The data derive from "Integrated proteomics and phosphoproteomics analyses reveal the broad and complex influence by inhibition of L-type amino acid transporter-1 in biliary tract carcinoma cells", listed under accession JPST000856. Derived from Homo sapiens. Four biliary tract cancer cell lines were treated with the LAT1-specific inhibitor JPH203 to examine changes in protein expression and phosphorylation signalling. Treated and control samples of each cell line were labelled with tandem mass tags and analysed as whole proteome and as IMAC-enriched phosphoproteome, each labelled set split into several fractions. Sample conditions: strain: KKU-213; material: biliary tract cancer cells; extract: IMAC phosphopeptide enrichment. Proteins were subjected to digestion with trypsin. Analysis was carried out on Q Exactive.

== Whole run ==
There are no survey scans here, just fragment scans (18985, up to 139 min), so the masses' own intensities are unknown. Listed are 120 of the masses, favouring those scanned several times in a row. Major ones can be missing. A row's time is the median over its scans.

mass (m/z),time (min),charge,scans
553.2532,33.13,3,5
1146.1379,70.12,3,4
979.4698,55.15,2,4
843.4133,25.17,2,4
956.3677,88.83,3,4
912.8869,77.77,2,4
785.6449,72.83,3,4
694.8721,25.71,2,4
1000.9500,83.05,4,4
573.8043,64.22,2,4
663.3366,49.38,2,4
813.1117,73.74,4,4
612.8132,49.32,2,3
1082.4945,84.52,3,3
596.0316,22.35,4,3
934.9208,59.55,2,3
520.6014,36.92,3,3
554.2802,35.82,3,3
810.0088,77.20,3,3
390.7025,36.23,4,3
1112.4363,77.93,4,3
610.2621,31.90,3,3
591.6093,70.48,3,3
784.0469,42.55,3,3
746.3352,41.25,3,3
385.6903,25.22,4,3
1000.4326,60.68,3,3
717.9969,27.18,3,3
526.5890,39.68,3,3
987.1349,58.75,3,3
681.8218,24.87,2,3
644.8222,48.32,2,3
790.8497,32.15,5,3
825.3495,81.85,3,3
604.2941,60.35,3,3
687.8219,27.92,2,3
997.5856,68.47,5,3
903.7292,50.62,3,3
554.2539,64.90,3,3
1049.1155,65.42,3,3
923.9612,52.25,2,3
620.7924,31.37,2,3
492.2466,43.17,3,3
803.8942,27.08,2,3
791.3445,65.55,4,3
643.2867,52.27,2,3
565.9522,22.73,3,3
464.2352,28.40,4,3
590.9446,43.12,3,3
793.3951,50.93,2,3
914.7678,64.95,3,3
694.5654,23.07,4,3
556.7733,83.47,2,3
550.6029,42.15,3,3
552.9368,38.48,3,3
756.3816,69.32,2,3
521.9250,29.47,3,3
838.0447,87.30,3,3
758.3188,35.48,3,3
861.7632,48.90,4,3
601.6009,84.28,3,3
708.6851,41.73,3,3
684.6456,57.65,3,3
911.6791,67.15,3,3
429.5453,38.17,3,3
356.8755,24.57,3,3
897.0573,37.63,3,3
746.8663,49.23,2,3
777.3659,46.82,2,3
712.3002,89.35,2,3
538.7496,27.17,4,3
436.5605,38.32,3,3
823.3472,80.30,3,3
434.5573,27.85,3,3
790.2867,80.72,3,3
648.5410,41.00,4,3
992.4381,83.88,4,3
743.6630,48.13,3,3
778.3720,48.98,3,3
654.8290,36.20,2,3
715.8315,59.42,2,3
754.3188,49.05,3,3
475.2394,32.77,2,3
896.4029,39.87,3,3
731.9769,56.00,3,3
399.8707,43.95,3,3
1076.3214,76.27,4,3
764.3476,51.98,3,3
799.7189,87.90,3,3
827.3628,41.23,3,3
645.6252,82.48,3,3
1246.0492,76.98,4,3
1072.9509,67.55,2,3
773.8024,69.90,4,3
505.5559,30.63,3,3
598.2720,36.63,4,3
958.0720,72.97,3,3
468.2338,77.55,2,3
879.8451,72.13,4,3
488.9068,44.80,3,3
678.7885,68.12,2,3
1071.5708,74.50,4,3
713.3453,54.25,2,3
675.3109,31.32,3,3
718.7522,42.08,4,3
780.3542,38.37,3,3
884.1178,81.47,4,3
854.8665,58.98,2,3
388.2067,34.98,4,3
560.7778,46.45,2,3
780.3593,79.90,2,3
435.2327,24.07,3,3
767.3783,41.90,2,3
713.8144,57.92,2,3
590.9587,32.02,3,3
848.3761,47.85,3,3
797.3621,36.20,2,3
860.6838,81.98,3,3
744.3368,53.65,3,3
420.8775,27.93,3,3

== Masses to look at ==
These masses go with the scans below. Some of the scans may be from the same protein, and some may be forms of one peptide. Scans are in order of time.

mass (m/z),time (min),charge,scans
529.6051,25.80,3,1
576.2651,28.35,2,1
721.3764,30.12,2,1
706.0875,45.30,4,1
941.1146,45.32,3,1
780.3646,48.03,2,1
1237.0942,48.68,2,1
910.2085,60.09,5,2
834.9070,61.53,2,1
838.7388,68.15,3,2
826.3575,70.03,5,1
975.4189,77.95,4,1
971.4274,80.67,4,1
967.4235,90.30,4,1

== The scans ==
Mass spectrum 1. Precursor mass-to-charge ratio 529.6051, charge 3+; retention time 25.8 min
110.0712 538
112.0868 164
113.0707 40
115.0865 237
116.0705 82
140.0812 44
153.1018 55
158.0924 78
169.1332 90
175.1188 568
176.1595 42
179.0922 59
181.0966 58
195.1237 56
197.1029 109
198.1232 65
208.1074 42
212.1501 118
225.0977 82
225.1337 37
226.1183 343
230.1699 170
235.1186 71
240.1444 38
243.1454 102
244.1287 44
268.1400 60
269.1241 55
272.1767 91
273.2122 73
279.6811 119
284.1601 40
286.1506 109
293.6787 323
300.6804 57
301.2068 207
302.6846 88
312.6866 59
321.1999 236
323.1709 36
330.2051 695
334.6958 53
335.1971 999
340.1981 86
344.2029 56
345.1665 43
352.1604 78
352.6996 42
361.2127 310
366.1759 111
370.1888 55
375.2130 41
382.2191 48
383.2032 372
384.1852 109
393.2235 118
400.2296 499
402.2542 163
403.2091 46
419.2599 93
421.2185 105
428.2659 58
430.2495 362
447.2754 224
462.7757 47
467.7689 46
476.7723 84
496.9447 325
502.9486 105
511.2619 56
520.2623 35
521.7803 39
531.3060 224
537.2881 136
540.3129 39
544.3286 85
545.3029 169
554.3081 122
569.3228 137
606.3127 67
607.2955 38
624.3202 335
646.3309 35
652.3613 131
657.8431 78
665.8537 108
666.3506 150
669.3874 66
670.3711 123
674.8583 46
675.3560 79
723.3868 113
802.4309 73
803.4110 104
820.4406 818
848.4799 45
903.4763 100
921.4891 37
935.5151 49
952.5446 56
Possible sequences: {"(tmt)-AERT(ph)PVSHPQR": 0.99}
Protein: Uncharacterized protein KIAA1671 (KIAA1671, Q9BY89)
Fragment ions: imm(H) 110.0712 | imm(R-NH3) 112.0868 | y1-NH3 158.0924 | y1 175.1188 | SH-CO internal 197.1029 | PQ-CO internal 198.1232 | SH internal 225.0977 | PQ internal 226.1183 | cleaved tag 230.1699 | HP internal 235.1186 | a1 273.2122 | PVS internal 284.1601 | y2-NH3 286.1506 | b3²⁺ 293.6787 | b1 301.2068 | b4-H3PO4²⁺ 335.1971 | y3-H2O 382.2191 | y3-NH3 383.2032 | b4²⁺ 384.1852 | y3 400.2296 | a2 402.2542 | PVSH internal 421.2185 | b2 430.2495 | b7-H3PO4²⁺ 476.7723 | parent-H3PO4³⁺ 496.9447 | y4-NH3 520.2623 | y4 537.2881 | b8-H3PO4²⁺ 545.3029 | b3-NH3 569.3228 | y5-H2O 606.3127 | y5-NH3 607.2955 | y5 624.3202 | PVSHPQ internal 646.3309 | b4-H3PO4 669.3874 | y6 723.3868 | y7-H2O 802.4309 | y7-NH3 803.4110 | y7 820.4406 | y8-H3PO4 903.4763 | b7-H3PO4 952.5446

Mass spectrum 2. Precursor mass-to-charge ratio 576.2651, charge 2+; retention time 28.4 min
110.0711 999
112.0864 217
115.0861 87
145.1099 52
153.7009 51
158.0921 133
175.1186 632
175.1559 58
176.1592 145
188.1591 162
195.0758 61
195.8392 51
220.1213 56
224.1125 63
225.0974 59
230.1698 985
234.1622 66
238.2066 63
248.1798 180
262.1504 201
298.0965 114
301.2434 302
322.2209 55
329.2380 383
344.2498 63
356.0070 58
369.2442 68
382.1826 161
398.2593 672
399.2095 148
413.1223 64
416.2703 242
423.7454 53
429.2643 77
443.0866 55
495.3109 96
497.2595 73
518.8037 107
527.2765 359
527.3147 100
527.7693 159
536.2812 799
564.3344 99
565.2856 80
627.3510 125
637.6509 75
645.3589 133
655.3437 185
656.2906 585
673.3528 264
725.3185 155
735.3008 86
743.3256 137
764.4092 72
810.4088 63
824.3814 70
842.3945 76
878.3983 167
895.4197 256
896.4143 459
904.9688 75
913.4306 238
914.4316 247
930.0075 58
Possible sequences: {"(tmt)-VS(ph)PC(cam)HSR": 0.99}
Protein: Kazrin (KAZN, Q674X7)
Fragment ions: imm(H) 110.0711 | imm(R-NH3) 112.0864 | y1-NH3 158.0921 | y1 175.1186 | HS internal 225.0974 | cleaved tag 230.1698 | y2 262.1504 | C(cam)H internal 298.0965 | a1 301.2434 | b1 329.2380 | y3-NH3 382.1826 | b2-H3PO4 398.2593 | y3 399.2095 | b3-H3PO4 495.3109 | parent-H3PO4²⁺ 527.2765 | b4-H3PO4 655.3437 | y5 656.2906 | y6-H3PO4 725.3185

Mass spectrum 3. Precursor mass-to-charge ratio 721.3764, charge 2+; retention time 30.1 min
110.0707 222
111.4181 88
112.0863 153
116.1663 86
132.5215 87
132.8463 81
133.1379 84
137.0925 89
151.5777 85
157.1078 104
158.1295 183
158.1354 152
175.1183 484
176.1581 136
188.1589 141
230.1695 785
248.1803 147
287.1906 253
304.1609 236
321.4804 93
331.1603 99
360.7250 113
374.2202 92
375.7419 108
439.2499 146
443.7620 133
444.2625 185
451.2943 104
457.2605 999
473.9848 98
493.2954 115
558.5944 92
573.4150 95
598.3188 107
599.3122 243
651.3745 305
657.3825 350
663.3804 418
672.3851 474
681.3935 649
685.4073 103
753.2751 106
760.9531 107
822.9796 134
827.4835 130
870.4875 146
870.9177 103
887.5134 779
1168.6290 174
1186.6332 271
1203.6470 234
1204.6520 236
Possible sequences: {"(tmt)-GST(ph)PK(tmt)EER": 0.98}
Protein: CTD small phosphatase-like protein 2 (CTDSPL2, Q05D32)
Fragment ions: imm(R-NH3) 112.0863 | y1-H2O 157.1078 | y1 175.1183 | cleaved tag 230.1695 | b1 287.1906 | y2 304.1609 | b2 374.2202 | y5²⁺ 444.2625 | b3-H3PO4 457.2605 | parent-H3PO4²⁺ 672.3851 | y5-NH3 870.4875 | y5 887.5134

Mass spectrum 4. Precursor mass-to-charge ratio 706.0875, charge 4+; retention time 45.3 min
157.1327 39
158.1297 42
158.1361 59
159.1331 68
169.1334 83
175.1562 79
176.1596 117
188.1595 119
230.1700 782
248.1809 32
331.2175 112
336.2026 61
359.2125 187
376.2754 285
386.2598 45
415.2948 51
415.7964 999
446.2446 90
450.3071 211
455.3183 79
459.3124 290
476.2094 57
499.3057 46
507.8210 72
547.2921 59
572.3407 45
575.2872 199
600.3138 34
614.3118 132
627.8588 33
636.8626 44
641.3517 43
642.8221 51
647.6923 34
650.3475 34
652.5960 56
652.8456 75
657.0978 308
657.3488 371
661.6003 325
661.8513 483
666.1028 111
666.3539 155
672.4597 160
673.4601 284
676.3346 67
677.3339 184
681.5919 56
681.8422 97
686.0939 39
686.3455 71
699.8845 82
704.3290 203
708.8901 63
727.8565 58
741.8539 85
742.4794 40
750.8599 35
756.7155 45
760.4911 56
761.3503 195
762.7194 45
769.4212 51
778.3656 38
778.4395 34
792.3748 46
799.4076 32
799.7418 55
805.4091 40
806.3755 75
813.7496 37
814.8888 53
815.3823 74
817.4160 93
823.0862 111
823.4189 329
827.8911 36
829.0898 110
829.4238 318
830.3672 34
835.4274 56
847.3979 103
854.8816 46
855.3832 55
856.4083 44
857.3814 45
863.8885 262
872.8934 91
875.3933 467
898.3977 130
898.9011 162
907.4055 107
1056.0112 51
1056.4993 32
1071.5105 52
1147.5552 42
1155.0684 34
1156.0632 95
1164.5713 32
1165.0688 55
Possible sequences: {"(tmt)-ESEEGNPVRGS(ph)EEDS(ph)PK(tmt)K(tmt)": 0.99}
Protein: 17S U2 SnRNP complex component HTATSF1 (HTATSF1, O43719)
Fragment ions: cleaved tag 230.1700 | a1 331.2175 | b1 359.2125 | y1 376.2754 | y3²⁺ 415.7964 | b2 446.2446 | y4-H3PO4²⁺ 450.3071 | y5-H3PO4²⁺ 507.8210 | a3 547.2921 | y6-H3PO4²⁺ 572.3407 | b3 575.2872 | b9²⁺ 614.3118 | y7-H3PO4²⁺ 636.8626 | b10²⁺ 642.8221 | a4 676.3346 | b11-H3PO4²⁺ 677.3339 | parent-H3PO4⁴⁺ 681.5919 | parent-H3PO4⁴⁺ isotope 681.8422 | b4 704.3290 | b12-H3PO4²⁺ 741.8539 | b5 761.3503 | b13-H3PO4²⁺ 806.3755 | a6 847.3979 | b6-H2O 857.3814 | b14-H3PO4²⁺ 863.8885 | b6 875.3933 | b8 1071.5105

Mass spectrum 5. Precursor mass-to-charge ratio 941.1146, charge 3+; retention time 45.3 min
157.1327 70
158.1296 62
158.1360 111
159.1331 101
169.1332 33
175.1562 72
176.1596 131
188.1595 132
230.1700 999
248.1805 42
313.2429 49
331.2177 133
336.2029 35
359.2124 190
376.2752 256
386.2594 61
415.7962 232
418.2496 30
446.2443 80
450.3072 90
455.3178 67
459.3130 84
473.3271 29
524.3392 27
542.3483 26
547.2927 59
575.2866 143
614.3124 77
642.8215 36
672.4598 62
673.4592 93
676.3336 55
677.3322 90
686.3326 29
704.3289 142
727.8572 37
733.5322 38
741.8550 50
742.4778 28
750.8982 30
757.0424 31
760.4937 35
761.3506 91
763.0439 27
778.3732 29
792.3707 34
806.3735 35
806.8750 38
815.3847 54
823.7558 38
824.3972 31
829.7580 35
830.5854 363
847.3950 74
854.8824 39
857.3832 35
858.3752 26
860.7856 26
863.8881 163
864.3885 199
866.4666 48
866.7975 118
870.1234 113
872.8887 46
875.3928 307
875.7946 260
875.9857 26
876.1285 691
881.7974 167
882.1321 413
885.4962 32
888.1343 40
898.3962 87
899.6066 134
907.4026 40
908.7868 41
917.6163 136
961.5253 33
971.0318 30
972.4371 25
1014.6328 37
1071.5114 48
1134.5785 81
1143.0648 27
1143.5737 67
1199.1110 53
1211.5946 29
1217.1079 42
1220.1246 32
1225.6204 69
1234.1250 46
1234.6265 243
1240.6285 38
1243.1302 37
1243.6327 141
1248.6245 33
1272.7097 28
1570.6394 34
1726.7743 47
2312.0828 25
Same neutral mass as scan 4, in a different charge state and at about the same time. Shared peaks include that scan's b4, b5, b6, b8, b9²⁺, b10²⁺, y1 and y3²⁺.
Possible sequences: {"(tmt)-ESEEGNPVRGS(ph)EEDS(ph)PK(tmt)K(tmt)": 0.99}
Protein: 17S U2 SnRNP complex component HTATSF1 (HTATSF1, O43719)
Fragment ions: cleaved tag 230.1700 | a1 331.2177 | b1 359.2124 | y1 376.2752 | y3²⁺ 415.7962 | a2 418.2496 | b2 446.2443 | y4-H3PO4²⁺ 450.3072 | a3 547.2927 | b3 575.2866 | b9²⁺ 614.3124 | b10²⁺ 642.8215 | a4 676.3336 | b11-H3PO4²⁺ 677.3322 | b4 704.3289 | y2 733.5322 | b12-H3PO4²⁺ 741.8550 | b5 761.3506 | b13-H3PO4²⁺ 806.3735 | b13-H3PO4²⁺ isotope 806.8750 | y3 830.5854 | a6 847.3950 | b6-H2O 857.3832 | b14-H3PO4²⁺ 863.8881 | b14-H3PO4²⁺ isotope 864.3885 | b6 875.3928 | y4-H3PO4 899.6066 | b7 972.4371 | y5-H3PO4 1014.6328 | b8 1071.5114 | y7-H3PO4 1272.7097 | b14-H3PO4 1726.7743

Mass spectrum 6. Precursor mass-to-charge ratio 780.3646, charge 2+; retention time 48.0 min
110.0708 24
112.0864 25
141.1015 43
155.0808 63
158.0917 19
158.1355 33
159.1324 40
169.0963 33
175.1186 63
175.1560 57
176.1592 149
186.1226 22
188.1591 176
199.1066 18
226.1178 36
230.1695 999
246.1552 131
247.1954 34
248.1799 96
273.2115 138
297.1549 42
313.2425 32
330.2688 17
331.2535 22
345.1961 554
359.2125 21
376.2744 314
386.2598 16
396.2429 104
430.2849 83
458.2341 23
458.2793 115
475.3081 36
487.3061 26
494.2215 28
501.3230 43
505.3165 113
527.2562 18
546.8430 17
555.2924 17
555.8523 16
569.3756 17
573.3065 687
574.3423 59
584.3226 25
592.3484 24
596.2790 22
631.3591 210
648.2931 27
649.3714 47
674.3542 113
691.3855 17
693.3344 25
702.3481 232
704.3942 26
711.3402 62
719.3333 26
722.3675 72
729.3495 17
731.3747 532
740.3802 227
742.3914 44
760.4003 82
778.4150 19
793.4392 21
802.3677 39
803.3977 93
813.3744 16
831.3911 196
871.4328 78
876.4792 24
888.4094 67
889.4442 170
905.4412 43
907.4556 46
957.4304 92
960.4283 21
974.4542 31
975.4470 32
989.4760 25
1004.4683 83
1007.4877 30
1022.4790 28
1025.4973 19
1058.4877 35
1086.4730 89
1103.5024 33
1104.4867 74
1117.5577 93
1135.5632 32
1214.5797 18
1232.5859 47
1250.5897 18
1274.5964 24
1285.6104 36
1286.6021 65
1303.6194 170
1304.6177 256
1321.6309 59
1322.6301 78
Possible sequences: {"(tmt)-DLDEEGS(ph)EK(tmt)": 0.99}
Protein: 17S U2 SnRNP complex component HTATSF1 (HTATSF1, O43719)
Fragment ions: cleaved tag 230.1695 | b1 345.1961 | y1 376.2744 | a2 430.2849 | b2 458.2793 | y2-H2O 487.3061 | y2 505.3165 | b3-H2O 555.2924 | b3 573.3065 | y3-H3PO4 574.3423 | y4-H3PO4 631.3591 | a4 674.3542 | b4 702.3481 | parent-H3PO4²⁺ 731.3747 | y5-H3PO4 760.4003 | a5 803.3977 | b5-H2O 813.3744 | b5 831.3911 | b6 888.4094 | y6-H3PO4 889.4442 | b7-H3PO4 957.4304 | y7-H3PO4 1004.4683 | b8-H3PO4 1086.4730 | y8-H3PO4 1117.5577

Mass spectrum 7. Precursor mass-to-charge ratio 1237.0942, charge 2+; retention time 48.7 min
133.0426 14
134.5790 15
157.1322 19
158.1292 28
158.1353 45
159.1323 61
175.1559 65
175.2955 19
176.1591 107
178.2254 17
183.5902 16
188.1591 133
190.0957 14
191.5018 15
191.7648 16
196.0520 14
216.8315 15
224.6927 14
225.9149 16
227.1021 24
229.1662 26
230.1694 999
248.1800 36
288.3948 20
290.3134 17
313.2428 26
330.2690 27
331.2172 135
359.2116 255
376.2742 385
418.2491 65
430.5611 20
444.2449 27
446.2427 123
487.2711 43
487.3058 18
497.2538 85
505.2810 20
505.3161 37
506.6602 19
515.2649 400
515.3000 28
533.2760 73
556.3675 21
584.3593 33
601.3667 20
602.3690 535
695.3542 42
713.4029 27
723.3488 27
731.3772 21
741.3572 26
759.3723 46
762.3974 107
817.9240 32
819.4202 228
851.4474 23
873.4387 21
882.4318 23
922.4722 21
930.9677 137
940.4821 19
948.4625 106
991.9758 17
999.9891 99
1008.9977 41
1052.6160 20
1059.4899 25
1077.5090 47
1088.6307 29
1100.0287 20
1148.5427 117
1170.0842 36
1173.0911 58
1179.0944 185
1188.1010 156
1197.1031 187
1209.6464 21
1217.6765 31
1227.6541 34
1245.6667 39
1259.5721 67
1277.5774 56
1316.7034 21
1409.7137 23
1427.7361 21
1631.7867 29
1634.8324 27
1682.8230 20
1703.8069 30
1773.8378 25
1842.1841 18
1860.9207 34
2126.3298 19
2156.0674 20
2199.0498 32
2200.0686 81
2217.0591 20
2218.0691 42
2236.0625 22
Possible sequences: {"(tmt)-ESS(ph)PEK(tmt)EAEEGC(cam)PEK(tmt)": 0.99}
Protein: 17S U2 SnRNP complex component HTATSF1 (HTATSF1, O43719)
Fragment ions: imm(C(cam)) 133.0426 | PE internal 227.1021 | cleaved tag 230.1694 | a1 331.2172 | b1 359.2116 | y1 376.2742 | a2 418.2491 | b2 446.2427 | y2-H2O 487.3058 | y2 505.3161 | b3-H3PO4 515.2649 | y3-H2O 584.3593 | y3 602.3690 | PEK(tmt)E internal 713.4029 | b5-H3PO4 741.3572 | y4 762.3974 | y10²⁺ 817.9240 | y5 819.4202 | y11-H2O²⁺ 873.4387 | y12²⁺ 930.9677 | y6 948.4625 | y14-H3PO4²⁺ 1008.9977 | y7-H2O 1059.4899 | y7 1077.5090 | y8 1148.5427 | parent-H3PO4²⁺ 1188.1010 | b7-H3PO4 1227.6541 | y9-H2O 1259.5721 | y9 1277.5774 | b9-H3PO4 1427.7361 | y10 1634.8324 | b12-H3PO4 1773.8378 | y12 1860.9207

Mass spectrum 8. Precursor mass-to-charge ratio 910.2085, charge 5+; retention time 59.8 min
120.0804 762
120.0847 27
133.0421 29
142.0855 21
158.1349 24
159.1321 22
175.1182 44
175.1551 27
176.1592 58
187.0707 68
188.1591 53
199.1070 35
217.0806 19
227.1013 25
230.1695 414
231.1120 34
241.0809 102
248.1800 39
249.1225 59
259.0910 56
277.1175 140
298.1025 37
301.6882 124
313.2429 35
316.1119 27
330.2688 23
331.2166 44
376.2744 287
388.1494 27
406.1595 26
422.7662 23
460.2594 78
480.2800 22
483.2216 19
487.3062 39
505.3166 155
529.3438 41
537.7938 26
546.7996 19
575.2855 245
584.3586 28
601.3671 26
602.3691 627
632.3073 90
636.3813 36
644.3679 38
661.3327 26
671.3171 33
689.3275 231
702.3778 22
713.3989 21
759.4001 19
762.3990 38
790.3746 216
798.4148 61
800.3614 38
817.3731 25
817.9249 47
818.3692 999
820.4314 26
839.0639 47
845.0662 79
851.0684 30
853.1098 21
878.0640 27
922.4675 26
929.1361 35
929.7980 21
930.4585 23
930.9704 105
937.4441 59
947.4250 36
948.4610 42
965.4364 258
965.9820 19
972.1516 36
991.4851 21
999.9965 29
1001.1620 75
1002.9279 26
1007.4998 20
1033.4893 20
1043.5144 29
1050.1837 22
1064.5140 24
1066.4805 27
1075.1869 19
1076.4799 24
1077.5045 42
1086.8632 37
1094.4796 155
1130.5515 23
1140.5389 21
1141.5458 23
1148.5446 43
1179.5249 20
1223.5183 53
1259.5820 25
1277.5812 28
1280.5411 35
Possible sequences: {"(tmt)-TEDGGEFEEGAS(ph)ENNAK(tmt)ESS(ph)PEK(tmt)EAEEGC(cam)PEK(tmt)": 0.50, "(tmt)-TEDGGEFEEGASENNAK(tmt)ES(ph)S(ph)PEK(tmt)EAEEGC(cam)PEK(tmt)": 0.40, "(tmt)-TEDGGEFEEGAS(ph)ENNAK(tmt)ES(ph)SPEK(tmt)EAEEGC(cam)PEK(tmt)": 0.10}
Localization is not certain.
Protein: 17S U2 SnRNP complex component HTATSF1 (HTATSF1, O43719)
Fragment ions under the best match: imm(F) 120.0804 | imm(C(cam)) 133.0421 | GE internal 187.0707 | PE-CO internal 199.1070 | ES internal 217.0806 | PE internal 227.1013 | cleaved tag 230.1695 | EE-H2O internal 241.0809 | EF-CO internal 249.1225 | EE internal 259.0910 | EF internal 277.1175 | EEG-H2O internal 298.1025 | y3²⁺ 301.6882 | EEG internal 316.1119 | b1 331.2166 | y1 376.2744 | EFE-H2O internal 388.1494 | EFE internal 406.1595 | b2 460.2594 | y2-H2O 487.3062 | y2 505.3166 | b3 575.2855 | y3-H2O 584.3586 | y3 602.3691 | b4 632.3073 | a5 661.3327 | b5-H2O 671.3171 | b5 689.3275 | PEK(tmt)E internal 713.3989 | y4 762.3990 | a6 790.3746 | b6-H2O 800.3614 | y10²⁺ 817.9249 | b6 818.3692 | y6-H2O 930.4585 | y12²⁺ 930.9704 | a7 937.4441 | b7-H2O 947.4250 | y6 948.4610 | b7 965.4364 | a8 1066.4805 | y7 1077.5045 | b8 1094.4796 | y8 1148.5446 | b9 1223.5183 | y9-H2O 1259.5820 | y9 1277.5812 | b10 1280.5411

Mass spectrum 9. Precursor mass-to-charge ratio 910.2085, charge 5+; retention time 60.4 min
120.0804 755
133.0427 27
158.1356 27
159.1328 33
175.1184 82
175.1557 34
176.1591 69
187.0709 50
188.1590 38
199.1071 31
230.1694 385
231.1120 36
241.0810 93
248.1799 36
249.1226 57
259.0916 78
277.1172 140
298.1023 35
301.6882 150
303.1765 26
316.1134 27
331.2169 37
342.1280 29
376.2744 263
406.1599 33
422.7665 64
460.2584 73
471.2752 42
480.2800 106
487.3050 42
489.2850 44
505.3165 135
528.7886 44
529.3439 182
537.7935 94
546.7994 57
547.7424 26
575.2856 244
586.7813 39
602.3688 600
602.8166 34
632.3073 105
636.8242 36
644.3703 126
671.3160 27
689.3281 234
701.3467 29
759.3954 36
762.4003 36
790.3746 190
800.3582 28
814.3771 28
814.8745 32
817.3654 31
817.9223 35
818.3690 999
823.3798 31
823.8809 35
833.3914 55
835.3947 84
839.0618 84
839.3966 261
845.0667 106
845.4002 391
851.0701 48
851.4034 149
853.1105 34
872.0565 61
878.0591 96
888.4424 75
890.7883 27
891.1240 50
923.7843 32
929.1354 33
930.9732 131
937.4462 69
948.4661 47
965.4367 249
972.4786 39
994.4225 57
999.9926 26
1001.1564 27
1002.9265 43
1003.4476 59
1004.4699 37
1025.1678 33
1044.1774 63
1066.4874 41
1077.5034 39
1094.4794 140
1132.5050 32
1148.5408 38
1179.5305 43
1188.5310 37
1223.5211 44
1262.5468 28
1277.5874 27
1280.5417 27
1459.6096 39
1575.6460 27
Relative to scan 7, the neutral mass is about 2073.83 Da heavier. The peaks in common include that scan's y3, y4, y6, y7, y8, y9, y10²⁺ and y12²⁺.
Possible sequences: {"(tmt)-TEDGGEFEEGAS(ph)ENNAK(tmt)ESS(ph)PEK(tmt)EAEEGC(cam)PEK(tmt)": 0.55, "(tmt)-TEDGGEFEEGASENNAK(tmt)ES(ph)S(ph)PEK(tmt)EAEEGC(cam)PEK(tmt)": 0.35, "(tmt)-TEDGGEFEEGAS(ph)ENNAK(tmt)ES(ph)SPEK(tmt)EAEEGC(cam)PEK(tmt)": 0.10}
Localization is not certain.
Protein: 17S U2 SnRNP complex component HTATSF1 (HTATSF1, O43719)
Fragment ions under the best match: imm(F) 120.0804 | imm(C(cam)) 133.0427 | GE internal 187.0709 | cleaved tag 230.1694 | EE-H2O internal 241.0810 | EF-CO internal 249.1226 | EE internal 259.0916 | EF internal 277.1172 | EEG-H2O internal 298.1023 | y3²⁺ 301.6882 | EEG internal 316.1134 | b1 331.2169 | y1 376.2744 | EFE internal 406.1599 | b2 460.2584 | y2-H2O 487.3050 | y2 505.3165 | b3 575.2856 | y3 602.3688 | b4 632.3073 | b5-H2O 671.3160 | b5 689.3281 | y4 762.4003 | a6 790.3746 | b6-H2O 800.3582 | y10²⁺ 817.9223 | b6 818.3690 | y12²⁺ 930.9732 | a7 937.4462 | y6 948.4661 | b7 965.4367 | a8 1066.4874 | y7 1077.5034 | b8 1094.4794 | y8 1148.5408 | b9 1223.5211 | b28³⁺ 1262.5468 | y9 1277.5874 | b10 1280.5417

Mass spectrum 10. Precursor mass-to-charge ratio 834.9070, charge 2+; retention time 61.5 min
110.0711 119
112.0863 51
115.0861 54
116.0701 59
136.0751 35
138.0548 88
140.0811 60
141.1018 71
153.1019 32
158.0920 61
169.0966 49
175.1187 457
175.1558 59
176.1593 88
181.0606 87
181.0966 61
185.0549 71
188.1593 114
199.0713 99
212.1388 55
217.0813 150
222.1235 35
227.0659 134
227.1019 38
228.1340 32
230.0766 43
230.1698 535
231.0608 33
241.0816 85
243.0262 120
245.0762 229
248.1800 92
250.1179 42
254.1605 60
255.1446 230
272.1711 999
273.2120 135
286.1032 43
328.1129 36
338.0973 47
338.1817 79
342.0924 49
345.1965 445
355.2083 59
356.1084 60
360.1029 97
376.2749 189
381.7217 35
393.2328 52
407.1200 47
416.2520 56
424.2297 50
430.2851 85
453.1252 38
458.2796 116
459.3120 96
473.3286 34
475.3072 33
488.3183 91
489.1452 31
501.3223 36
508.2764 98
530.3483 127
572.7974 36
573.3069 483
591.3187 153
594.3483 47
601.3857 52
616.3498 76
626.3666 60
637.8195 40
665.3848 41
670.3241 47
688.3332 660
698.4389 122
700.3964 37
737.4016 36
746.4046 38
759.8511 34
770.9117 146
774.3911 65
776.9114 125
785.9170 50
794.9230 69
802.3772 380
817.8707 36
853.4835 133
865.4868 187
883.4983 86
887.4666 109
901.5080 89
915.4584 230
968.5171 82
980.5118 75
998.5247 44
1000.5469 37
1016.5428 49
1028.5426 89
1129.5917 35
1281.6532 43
Possible sequences: {"(tmt)-DIDN(deam)NLIT(ph)STPR": 0.50}
Protein: CTD small phosphatase-like protein 2 (CTDSPL2, Q05D32), if the peptide is right
Fragment ions: imm(R-NH3) 112.0863 | y1-NH3 158.0920 | y1 175.1187 | NL internal 228.1340 | N(deam)N internal 230.0766 | cleaved tag 230.1698 | DN(deam) internal 231.0608 | y2-H2O 254.1605 | y2-NH3 255.1446 | y2 272.1711 | b1 345.1965 | y3-H2O 355.2083 | a2 430.2851 | b2 458.2796 | b3 573.3069 | b4-H2O 670.3241 | b4 688.3332 | parent-H3PO4²⁺ 785.9170 | b5 802.3772 | y8-H3PO4 883.4983 | a6 887.4666 | b6 915.4584 | y9-H3PO4 998.5247 | a7 1000.5469 | b7 1028.5426

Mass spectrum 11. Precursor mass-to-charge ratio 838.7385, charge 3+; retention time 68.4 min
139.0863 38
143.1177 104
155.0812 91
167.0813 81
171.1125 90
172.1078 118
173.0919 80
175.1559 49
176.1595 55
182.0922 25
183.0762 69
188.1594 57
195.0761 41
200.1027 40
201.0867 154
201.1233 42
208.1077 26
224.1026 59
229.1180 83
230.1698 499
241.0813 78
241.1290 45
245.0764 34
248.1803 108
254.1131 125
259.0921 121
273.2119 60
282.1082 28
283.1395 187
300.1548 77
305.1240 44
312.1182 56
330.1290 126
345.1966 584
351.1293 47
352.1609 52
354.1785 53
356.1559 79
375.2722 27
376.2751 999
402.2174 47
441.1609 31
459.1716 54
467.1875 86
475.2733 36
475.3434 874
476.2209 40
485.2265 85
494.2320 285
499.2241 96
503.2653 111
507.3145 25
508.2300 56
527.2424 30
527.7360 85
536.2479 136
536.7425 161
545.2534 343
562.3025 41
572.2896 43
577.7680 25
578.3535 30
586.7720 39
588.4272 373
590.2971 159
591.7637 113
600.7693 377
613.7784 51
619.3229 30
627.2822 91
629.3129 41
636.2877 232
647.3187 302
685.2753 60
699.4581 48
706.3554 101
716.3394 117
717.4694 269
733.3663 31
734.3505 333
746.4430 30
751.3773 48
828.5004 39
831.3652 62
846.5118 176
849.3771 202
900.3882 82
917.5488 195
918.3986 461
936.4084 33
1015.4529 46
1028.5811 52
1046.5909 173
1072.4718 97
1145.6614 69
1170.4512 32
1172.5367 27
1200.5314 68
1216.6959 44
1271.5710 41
Possible sequences: {"(tmt)-N(deam)GTSGSDS(ph)PGQAVEAEEIVK(tmt)": 0.90}
Protein: CTD small phosphatase-like protein 2 (CTDSPL2, Q05D32)
Fragment ions: AV-CO internal 143.1177 | PG internal 155.0812 | AV internal 171.1125 | QA-CO internal 172.1078 | EA-CO internal 173.0919 | EA-H2O internal 183.0762 | QA internal 200.1027 | EA internal 201.0867 | VE-CO internal 201.1233 | VE internal 229.1180 | cleaved tag 230.1698 | EE-H2O internal 241.0813 | EE internal 259.0921 | PGQ internal 283.1395 | AVE internal 300.1548 | EAE-H2O internal 312.1182 | EAE internal 330.1290 | b1 345.1966 | PGQA internal 354.1785 | y1 376.2751 | b2 402.2174 | EAEE internal 459.1716 | a3 475.2733 | y2 475.3434 | b3 503.2653 | a4 562.3025 | b4-H2O 572.2896 | y3 588.4272 | b4 590.2971 | a5 619.3229 | b5-H2O 629.3129 | b5 647.3187 | y4-H2O 699.4581 | a6 706.3554 | b6-H2O 716.3394 | y4 717.4694 | b6 734.3505 | y5-H2O 828.5004 | b7-H2O 831.3652 | y5 846.5118 | b7 849.3771 | y6 917.5488 | b8-H3PO4 918.3986 | b9-H3PO4 1015.4529 | y7-H2O 1028.5811 | y7 1046.5909 | b10-H3PO4 1072.4718 | y8 1145.6614 | b10 1170.4512 | b11-H3PO4 1200.5314 | y9 1216.6959 | b12-H3PO4 1271.5710

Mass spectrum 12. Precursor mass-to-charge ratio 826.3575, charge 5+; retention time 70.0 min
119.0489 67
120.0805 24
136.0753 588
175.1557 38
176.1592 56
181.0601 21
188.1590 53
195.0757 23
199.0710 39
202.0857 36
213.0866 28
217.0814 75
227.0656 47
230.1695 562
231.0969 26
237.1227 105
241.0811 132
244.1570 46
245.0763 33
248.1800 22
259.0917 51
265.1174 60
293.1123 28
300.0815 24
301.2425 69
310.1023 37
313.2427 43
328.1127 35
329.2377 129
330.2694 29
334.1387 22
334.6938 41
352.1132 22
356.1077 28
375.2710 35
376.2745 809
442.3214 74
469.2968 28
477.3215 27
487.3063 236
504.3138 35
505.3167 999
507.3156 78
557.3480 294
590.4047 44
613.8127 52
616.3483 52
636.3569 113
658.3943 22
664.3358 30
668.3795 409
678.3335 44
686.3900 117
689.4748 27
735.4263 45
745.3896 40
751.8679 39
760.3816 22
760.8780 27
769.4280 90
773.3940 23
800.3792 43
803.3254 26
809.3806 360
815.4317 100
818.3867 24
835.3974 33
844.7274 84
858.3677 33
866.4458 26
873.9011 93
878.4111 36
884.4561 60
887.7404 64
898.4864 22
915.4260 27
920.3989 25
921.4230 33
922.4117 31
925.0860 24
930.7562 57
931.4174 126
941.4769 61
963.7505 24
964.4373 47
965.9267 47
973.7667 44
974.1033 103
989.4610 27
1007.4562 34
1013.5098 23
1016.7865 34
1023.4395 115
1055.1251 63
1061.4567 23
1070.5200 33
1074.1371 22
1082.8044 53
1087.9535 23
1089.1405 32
Possible sequences: {"(tmt)-VLDEEGS(ph)EREFDEDS(ph)DEK(tmt)EEEEDTYEK(tmt)": 0.99}
Protein: 17S U2 SnRNP complex component HTATSF1 (HTATSF1, O43719)
Fragment ions: imm(F) 120.0805 | imm(Y) 136.0753 | DT-H2O internal 199.0710 | DT internal 217.0814 | DE-H2O internal 227.0656 | cleaved tag 230.1695 | EE-CO internal 231.0969 | TY-CO internal 237.1227 | EE-H2O internal 241.0811 | y2-H2O²⁺ 244.1570 | DE internal 245.0763 | EE internal 259.0917 | TY internal 265.1174 | YE internal 293.1123 | a1 301.2425 | b1 329.2377 | y3²⁺ 334.6938 | y1 376.2745 | b2 442.3214 | y2-H2O 487.3063 | y2 505.3167 | b3 557.3480 | b9-H3PO4²⁺ 613.8127 | EK(tmt)E internal 616.3483 | a4 658.3943 | y3 668.3795 | b10-H3PO4²⁺ 678.3335 | b4 686.3900 | EK(tmt)EE internal 745.3896 | b11-H3PO4²⁺ 751.8679 | y4 769.4280 | b12-H3PO4²⁺ 809.3806 | b5 815.4317 | b12²⁺ 858.3677 | y5-H2O 866.4458 | b13-H3PO4²⁺ 873.9011 | y5 884.4561 | b14-H3PO4²⁺ 931.4174 | b7-H3PO4 941.4769 | b8-H3PO4 1070.5200

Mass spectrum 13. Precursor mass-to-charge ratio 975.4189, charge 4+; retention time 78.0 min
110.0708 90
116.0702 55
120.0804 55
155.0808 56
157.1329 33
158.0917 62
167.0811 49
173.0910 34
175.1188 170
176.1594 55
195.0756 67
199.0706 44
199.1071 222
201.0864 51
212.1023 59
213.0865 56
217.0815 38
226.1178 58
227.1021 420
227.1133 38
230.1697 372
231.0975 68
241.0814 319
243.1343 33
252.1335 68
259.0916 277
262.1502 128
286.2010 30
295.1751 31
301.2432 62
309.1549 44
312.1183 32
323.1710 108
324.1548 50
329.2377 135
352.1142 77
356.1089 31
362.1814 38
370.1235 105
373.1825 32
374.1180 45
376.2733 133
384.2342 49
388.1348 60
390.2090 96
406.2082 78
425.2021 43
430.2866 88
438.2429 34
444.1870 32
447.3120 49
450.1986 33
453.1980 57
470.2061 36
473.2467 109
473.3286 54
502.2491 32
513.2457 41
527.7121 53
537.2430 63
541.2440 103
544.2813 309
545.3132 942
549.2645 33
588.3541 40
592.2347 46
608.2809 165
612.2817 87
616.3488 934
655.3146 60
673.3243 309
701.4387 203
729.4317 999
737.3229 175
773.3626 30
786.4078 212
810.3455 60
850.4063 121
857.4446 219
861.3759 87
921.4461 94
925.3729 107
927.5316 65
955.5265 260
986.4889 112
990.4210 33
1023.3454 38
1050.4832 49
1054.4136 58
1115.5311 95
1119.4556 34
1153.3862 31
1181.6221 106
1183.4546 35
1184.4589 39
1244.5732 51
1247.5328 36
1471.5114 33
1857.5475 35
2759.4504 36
Possible sequences: {"(tmt)-VTDALPEPEPPGAM(ox)AAS(ph)EDEEEEEEALEAM(ox)QSR": 0.98}
Protein: Charged multivesicular body protein 3 (CHMP3, Q9Y3E7)
Fragment ions: PG internal 155.0808 | y1-NH3 158.0917 | EA-CO internal 173.0910 | y1 175.1188 | TD-H2O internal 199.0706 | PE-CO internal 199.1071 | EA internal 201.0864 | TD internal 217.0815 | PGA internal 226.1178 | PE internal 227.1021 | cleaved tag 230.1697 | EE-CO internal 231.0975 | EE-H2O internal 241.0814 | LE internal 243.1343 | PPG internal 252.1335 | EE internal 259.0916 | y2 262.1502 | a1 301.2432 | PPGA internal 323.1710 | PEP internal 324.1548 | b1 329.2377 | EDE-H2O internal 356.1089 | EEE-H2O internal 370.1235 | y3-NH3 373.1825 | EDE internal 374.1180 | EEE internal 388.1348 | y3 390.2090 | b2 430.2866 | PGAM(ox)A internal 444.1870 | PEPE internal 453.1980 | PPGAM(ox) internal 470.2061 | y4-CH4SO 473.2467 | y4 537.2430 | PPGAM(ox)A internal 541.2440 | y5-CH4SO 544.2813 | b3 545.3132 | PEPPGA internal 549.2645 | a4 588.3541 | y5 608.2809 | b4 616.3488 | y6-CH4SO 673.3243 | a5 701.4387 | b5 729.4317 | y6 737.3229 | y7-CH4SO 786.4078 | y7 850.4063 | y8-CH4SO 857.4446 | y8 921.4461 | a7 927.5316 | b7 955.5265 | y9-CH4SO 986.4889 | y9 1050.4832 | y10-CH4SO 1115.5311 | b9 1181.6221 | y11-CH4SO 1244.5732

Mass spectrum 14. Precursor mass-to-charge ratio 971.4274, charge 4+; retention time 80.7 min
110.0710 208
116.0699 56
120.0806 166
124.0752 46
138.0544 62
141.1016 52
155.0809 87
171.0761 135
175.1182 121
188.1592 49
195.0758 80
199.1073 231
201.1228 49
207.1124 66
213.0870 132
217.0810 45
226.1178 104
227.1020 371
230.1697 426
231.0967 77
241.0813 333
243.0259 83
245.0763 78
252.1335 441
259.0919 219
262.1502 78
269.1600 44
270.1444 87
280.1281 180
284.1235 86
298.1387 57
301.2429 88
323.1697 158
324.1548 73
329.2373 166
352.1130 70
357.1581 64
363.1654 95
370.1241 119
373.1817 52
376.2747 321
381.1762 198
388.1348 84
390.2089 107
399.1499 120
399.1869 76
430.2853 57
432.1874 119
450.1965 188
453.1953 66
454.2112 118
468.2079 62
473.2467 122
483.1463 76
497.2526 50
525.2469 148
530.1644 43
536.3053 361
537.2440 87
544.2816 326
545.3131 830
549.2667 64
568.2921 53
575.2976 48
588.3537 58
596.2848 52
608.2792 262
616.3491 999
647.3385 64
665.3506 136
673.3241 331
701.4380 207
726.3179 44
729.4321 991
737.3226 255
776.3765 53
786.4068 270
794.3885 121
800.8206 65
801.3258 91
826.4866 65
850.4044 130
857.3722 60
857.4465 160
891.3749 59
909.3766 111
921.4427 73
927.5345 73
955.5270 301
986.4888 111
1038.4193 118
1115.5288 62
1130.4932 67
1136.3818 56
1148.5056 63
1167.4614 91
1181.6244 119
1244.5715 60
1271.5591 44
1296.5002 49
Against scan 13, the neutral mass is about 15.97 Da lighter. Shared peaks include that scan's y1, y2, y3, y4, y5, y6, y7 and y8.
Possible sequences: {"(tmt)-VTDALPEPEPPGAMAAS(ph)EDEEEEEEALEAM(ox)QSR": 0.90}
Protein: Charged multivesicular body protein 3 (CHMP3, Q9Y3E7)
Fragment ions: y1 175.1182 | PGA internal 226.1178 | cleaved tag 230.1697 | PPG internal 252.1335 | y2 262.1502 | a1 301.2429 | PPGA internal 323.1697 | PEP internal 324.1548 | b1 329.2373 | PGAM internal 357.1581 | EEE-H2O internal 370.1241 | y3-NH3 373.1817 | EPPG internal 381.1762 | EEE internal 388.1348 | y3 390.2089 | b2 430.2853 | PEPE internal 453.1953 | PPGAM internal 454.2112 | y4-CH4SO 473.2467 | PPGAMA internal 525.2469 | y4 537.2440 | y5-CH4SO 544.2816 | b3 545.3131 | PEPPGA internal 549.2667 | a4 588.3537 | y5 608.2792 | b4 616.3491 | y6-CH4SO 673.3241 | a5 701.4380 | b5 729.4321 | y6 737.3226 | y7-CH4SO 786.4068 | b6 826.4866 | y7 850.4044 | y8-CH4SO 857.4465 | y8 921.4427 | a7 927.5345 | b7 955.5270 | y9-CH4SO 986.4888 | y10-CH4SO 1115.5288 | b9 1181.6244 | y11-CH4SO 1244.5715

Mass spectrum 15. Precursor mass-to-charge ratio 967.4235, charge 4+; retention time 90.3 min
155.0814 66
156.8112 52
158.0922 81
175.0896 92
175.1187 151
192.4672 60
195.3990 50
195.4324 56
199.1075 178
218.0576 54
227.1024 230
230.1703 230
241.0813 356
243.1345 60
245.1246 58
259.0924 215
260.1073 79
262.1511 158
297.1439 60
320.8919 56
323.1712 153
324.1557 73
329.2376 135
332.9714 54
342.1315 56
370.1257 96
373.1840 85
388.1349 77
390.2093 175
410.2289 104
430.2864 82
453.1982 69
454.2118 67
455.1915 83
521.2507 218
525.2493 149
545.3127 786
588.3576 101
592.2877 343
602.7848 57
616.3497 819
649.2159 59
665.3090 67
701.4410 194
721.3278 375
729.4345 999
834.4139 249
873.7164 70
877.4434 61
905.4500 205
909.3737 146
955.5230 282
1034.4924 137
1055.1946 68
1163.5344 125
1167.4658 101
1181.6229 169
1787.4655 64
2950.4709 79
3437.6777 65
Compared with scan 14, this peptide measures about 16.02 Da lighter. Recurring here: that scan's b3, b4, b5, b7, b9, y1, y2 and y3.
Possible sequences: {"(tmt)-VTDALPEPEPPGAMAAS(ph)EDEEEEEEALEAMQSR": 0.99}
Protein: Charged multivesicular body protein 3 (CHMP3, Q9Y3E7)
Fragment ions: PG internal 155.0814 | y1-NH3 158.0922 | y1 175.1187 | PE-CO internal 199.1075 | PE internal 227.1024 | cleaved tag 230.1703 | EE-H2O internal 241.0813 | LE internal 243.1345 | y2-NH3 245.1246 | EE internal 259.0924 | MQ internal 260.1073 | y2 262.1511 | PPGA internal 323.1712 | PEP internal 324.1557 | b1 329.2376 | EEE-H2O internal 370.1257 | y3-NH3 373.1840 | EEE internal 388.1349 | y3 390.2093 | b2 430.2864 | PEPE internal 453.1982 | PPGAM internal 454.2118 | y4 521.2507 | PPGAMA internal 525.2493 | b3 545.3127 | a4 588.3576 | y5 592.2877 | b4 616.3497 | a5 701.4410 | y6 721.3278 | b5 729.4345 | y7 834.4139 | y8 905.4500 | b7 955.5230 | y9 1034.4924 | y10 1163.5344 | b9 1181.6229

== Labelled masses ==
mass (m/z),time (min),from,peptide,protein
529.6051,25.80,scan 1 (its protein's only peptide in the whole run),(tmt)-AERT(ph)PVSHPQR,KIAA1671 (rests on one peptide)
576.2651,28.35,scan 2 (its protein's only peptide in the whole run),(tmt)-VS(ph)PC(cam)HSR,KAZN (rests on one peptide)
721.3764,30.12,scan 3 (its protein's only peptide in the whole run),(tmt)-GST(ph)PK(tmt)EER,CTDSPL2 (rests on one peptide)
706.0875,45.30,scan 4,(tmt)-ESEEGNPVRGS(ph)EEDS(ph)PK(tmt)K(tmt),HTATSF1
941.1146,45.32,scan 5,(tmt)-ESEEGNPVRGS(ph)EEDS(ph)PK(tmt)K(tmt),HTATSF1
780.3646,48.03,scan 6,(tmt)-DLDEEGS(ph)EK(tmt),HTATSF1
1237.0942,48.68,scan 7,(tmt)-ESS(ph)PEK(tmt)EAEEGC(cam)PEK(tmt),HTATSF1
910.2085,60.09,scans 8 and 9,(tmt)-TEDGGEFEEGAS(ph)ENNAK(tmt)ESS(ph)PEK(tmt)EAEEGC(cam)PEK(tmt) (site uncertain),HTATSF1
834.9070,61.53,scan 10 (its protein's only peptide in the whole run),(tmt)-DIDN(deam)NLIT(ph)STPR (only a guess),"CTDSPL2, if the peptide is right (rests on one peptide)"
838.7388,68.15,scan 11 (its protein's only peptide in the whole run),(tmt)-N(deam)GTSGSDS(ph)PGQAVEAEEIVK(tmt),CTDSPL2 (rests on one peptide)
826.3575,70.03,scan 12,(tmt)-VLDEEGS(ph)EREFDEDS(ph)DEK(tmt)EEEEDTYEK(tmt),HTATSF1
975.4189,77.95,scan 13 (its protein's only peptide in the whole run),(tmt)-VTDALPEPEPPGAM(ox)AAS(ph)EDEEEEEEALEAM(ox)QSR,CHMP3 (rests on one peptide)
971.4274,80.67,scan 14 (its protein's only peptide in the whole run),(tmt)-VTDALPEPEPPGAMAAS(ph)EDEEEEEEALEAM(ox)QSR,CHMP3 (rests on one peptide)
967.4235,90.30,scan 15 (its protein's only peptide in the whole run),(tmt)-VTDALPEPEPPGAMAAS(ph)EDEEEEEEALEAMQSR,CHMP3 (rests on one peptide)

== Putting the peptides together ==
- Scans 3 and 11: 2 peptides of CTD small phosphatase-like protein 2 (CTDSPL2, Q05D32). These scans cover residues 58-65 and 158-177 of its 466 residues. Scan 10 may belong here too.
- Scans 4, 5, 6, 7, 8, 9 and 12: 5 peptides of 17S U2 SnRNP complex component HTATSF1 (HTATSF1, O43719). These scans cover residues 434-465, 484-501, 573-581 and 610-636 of its 755 residues.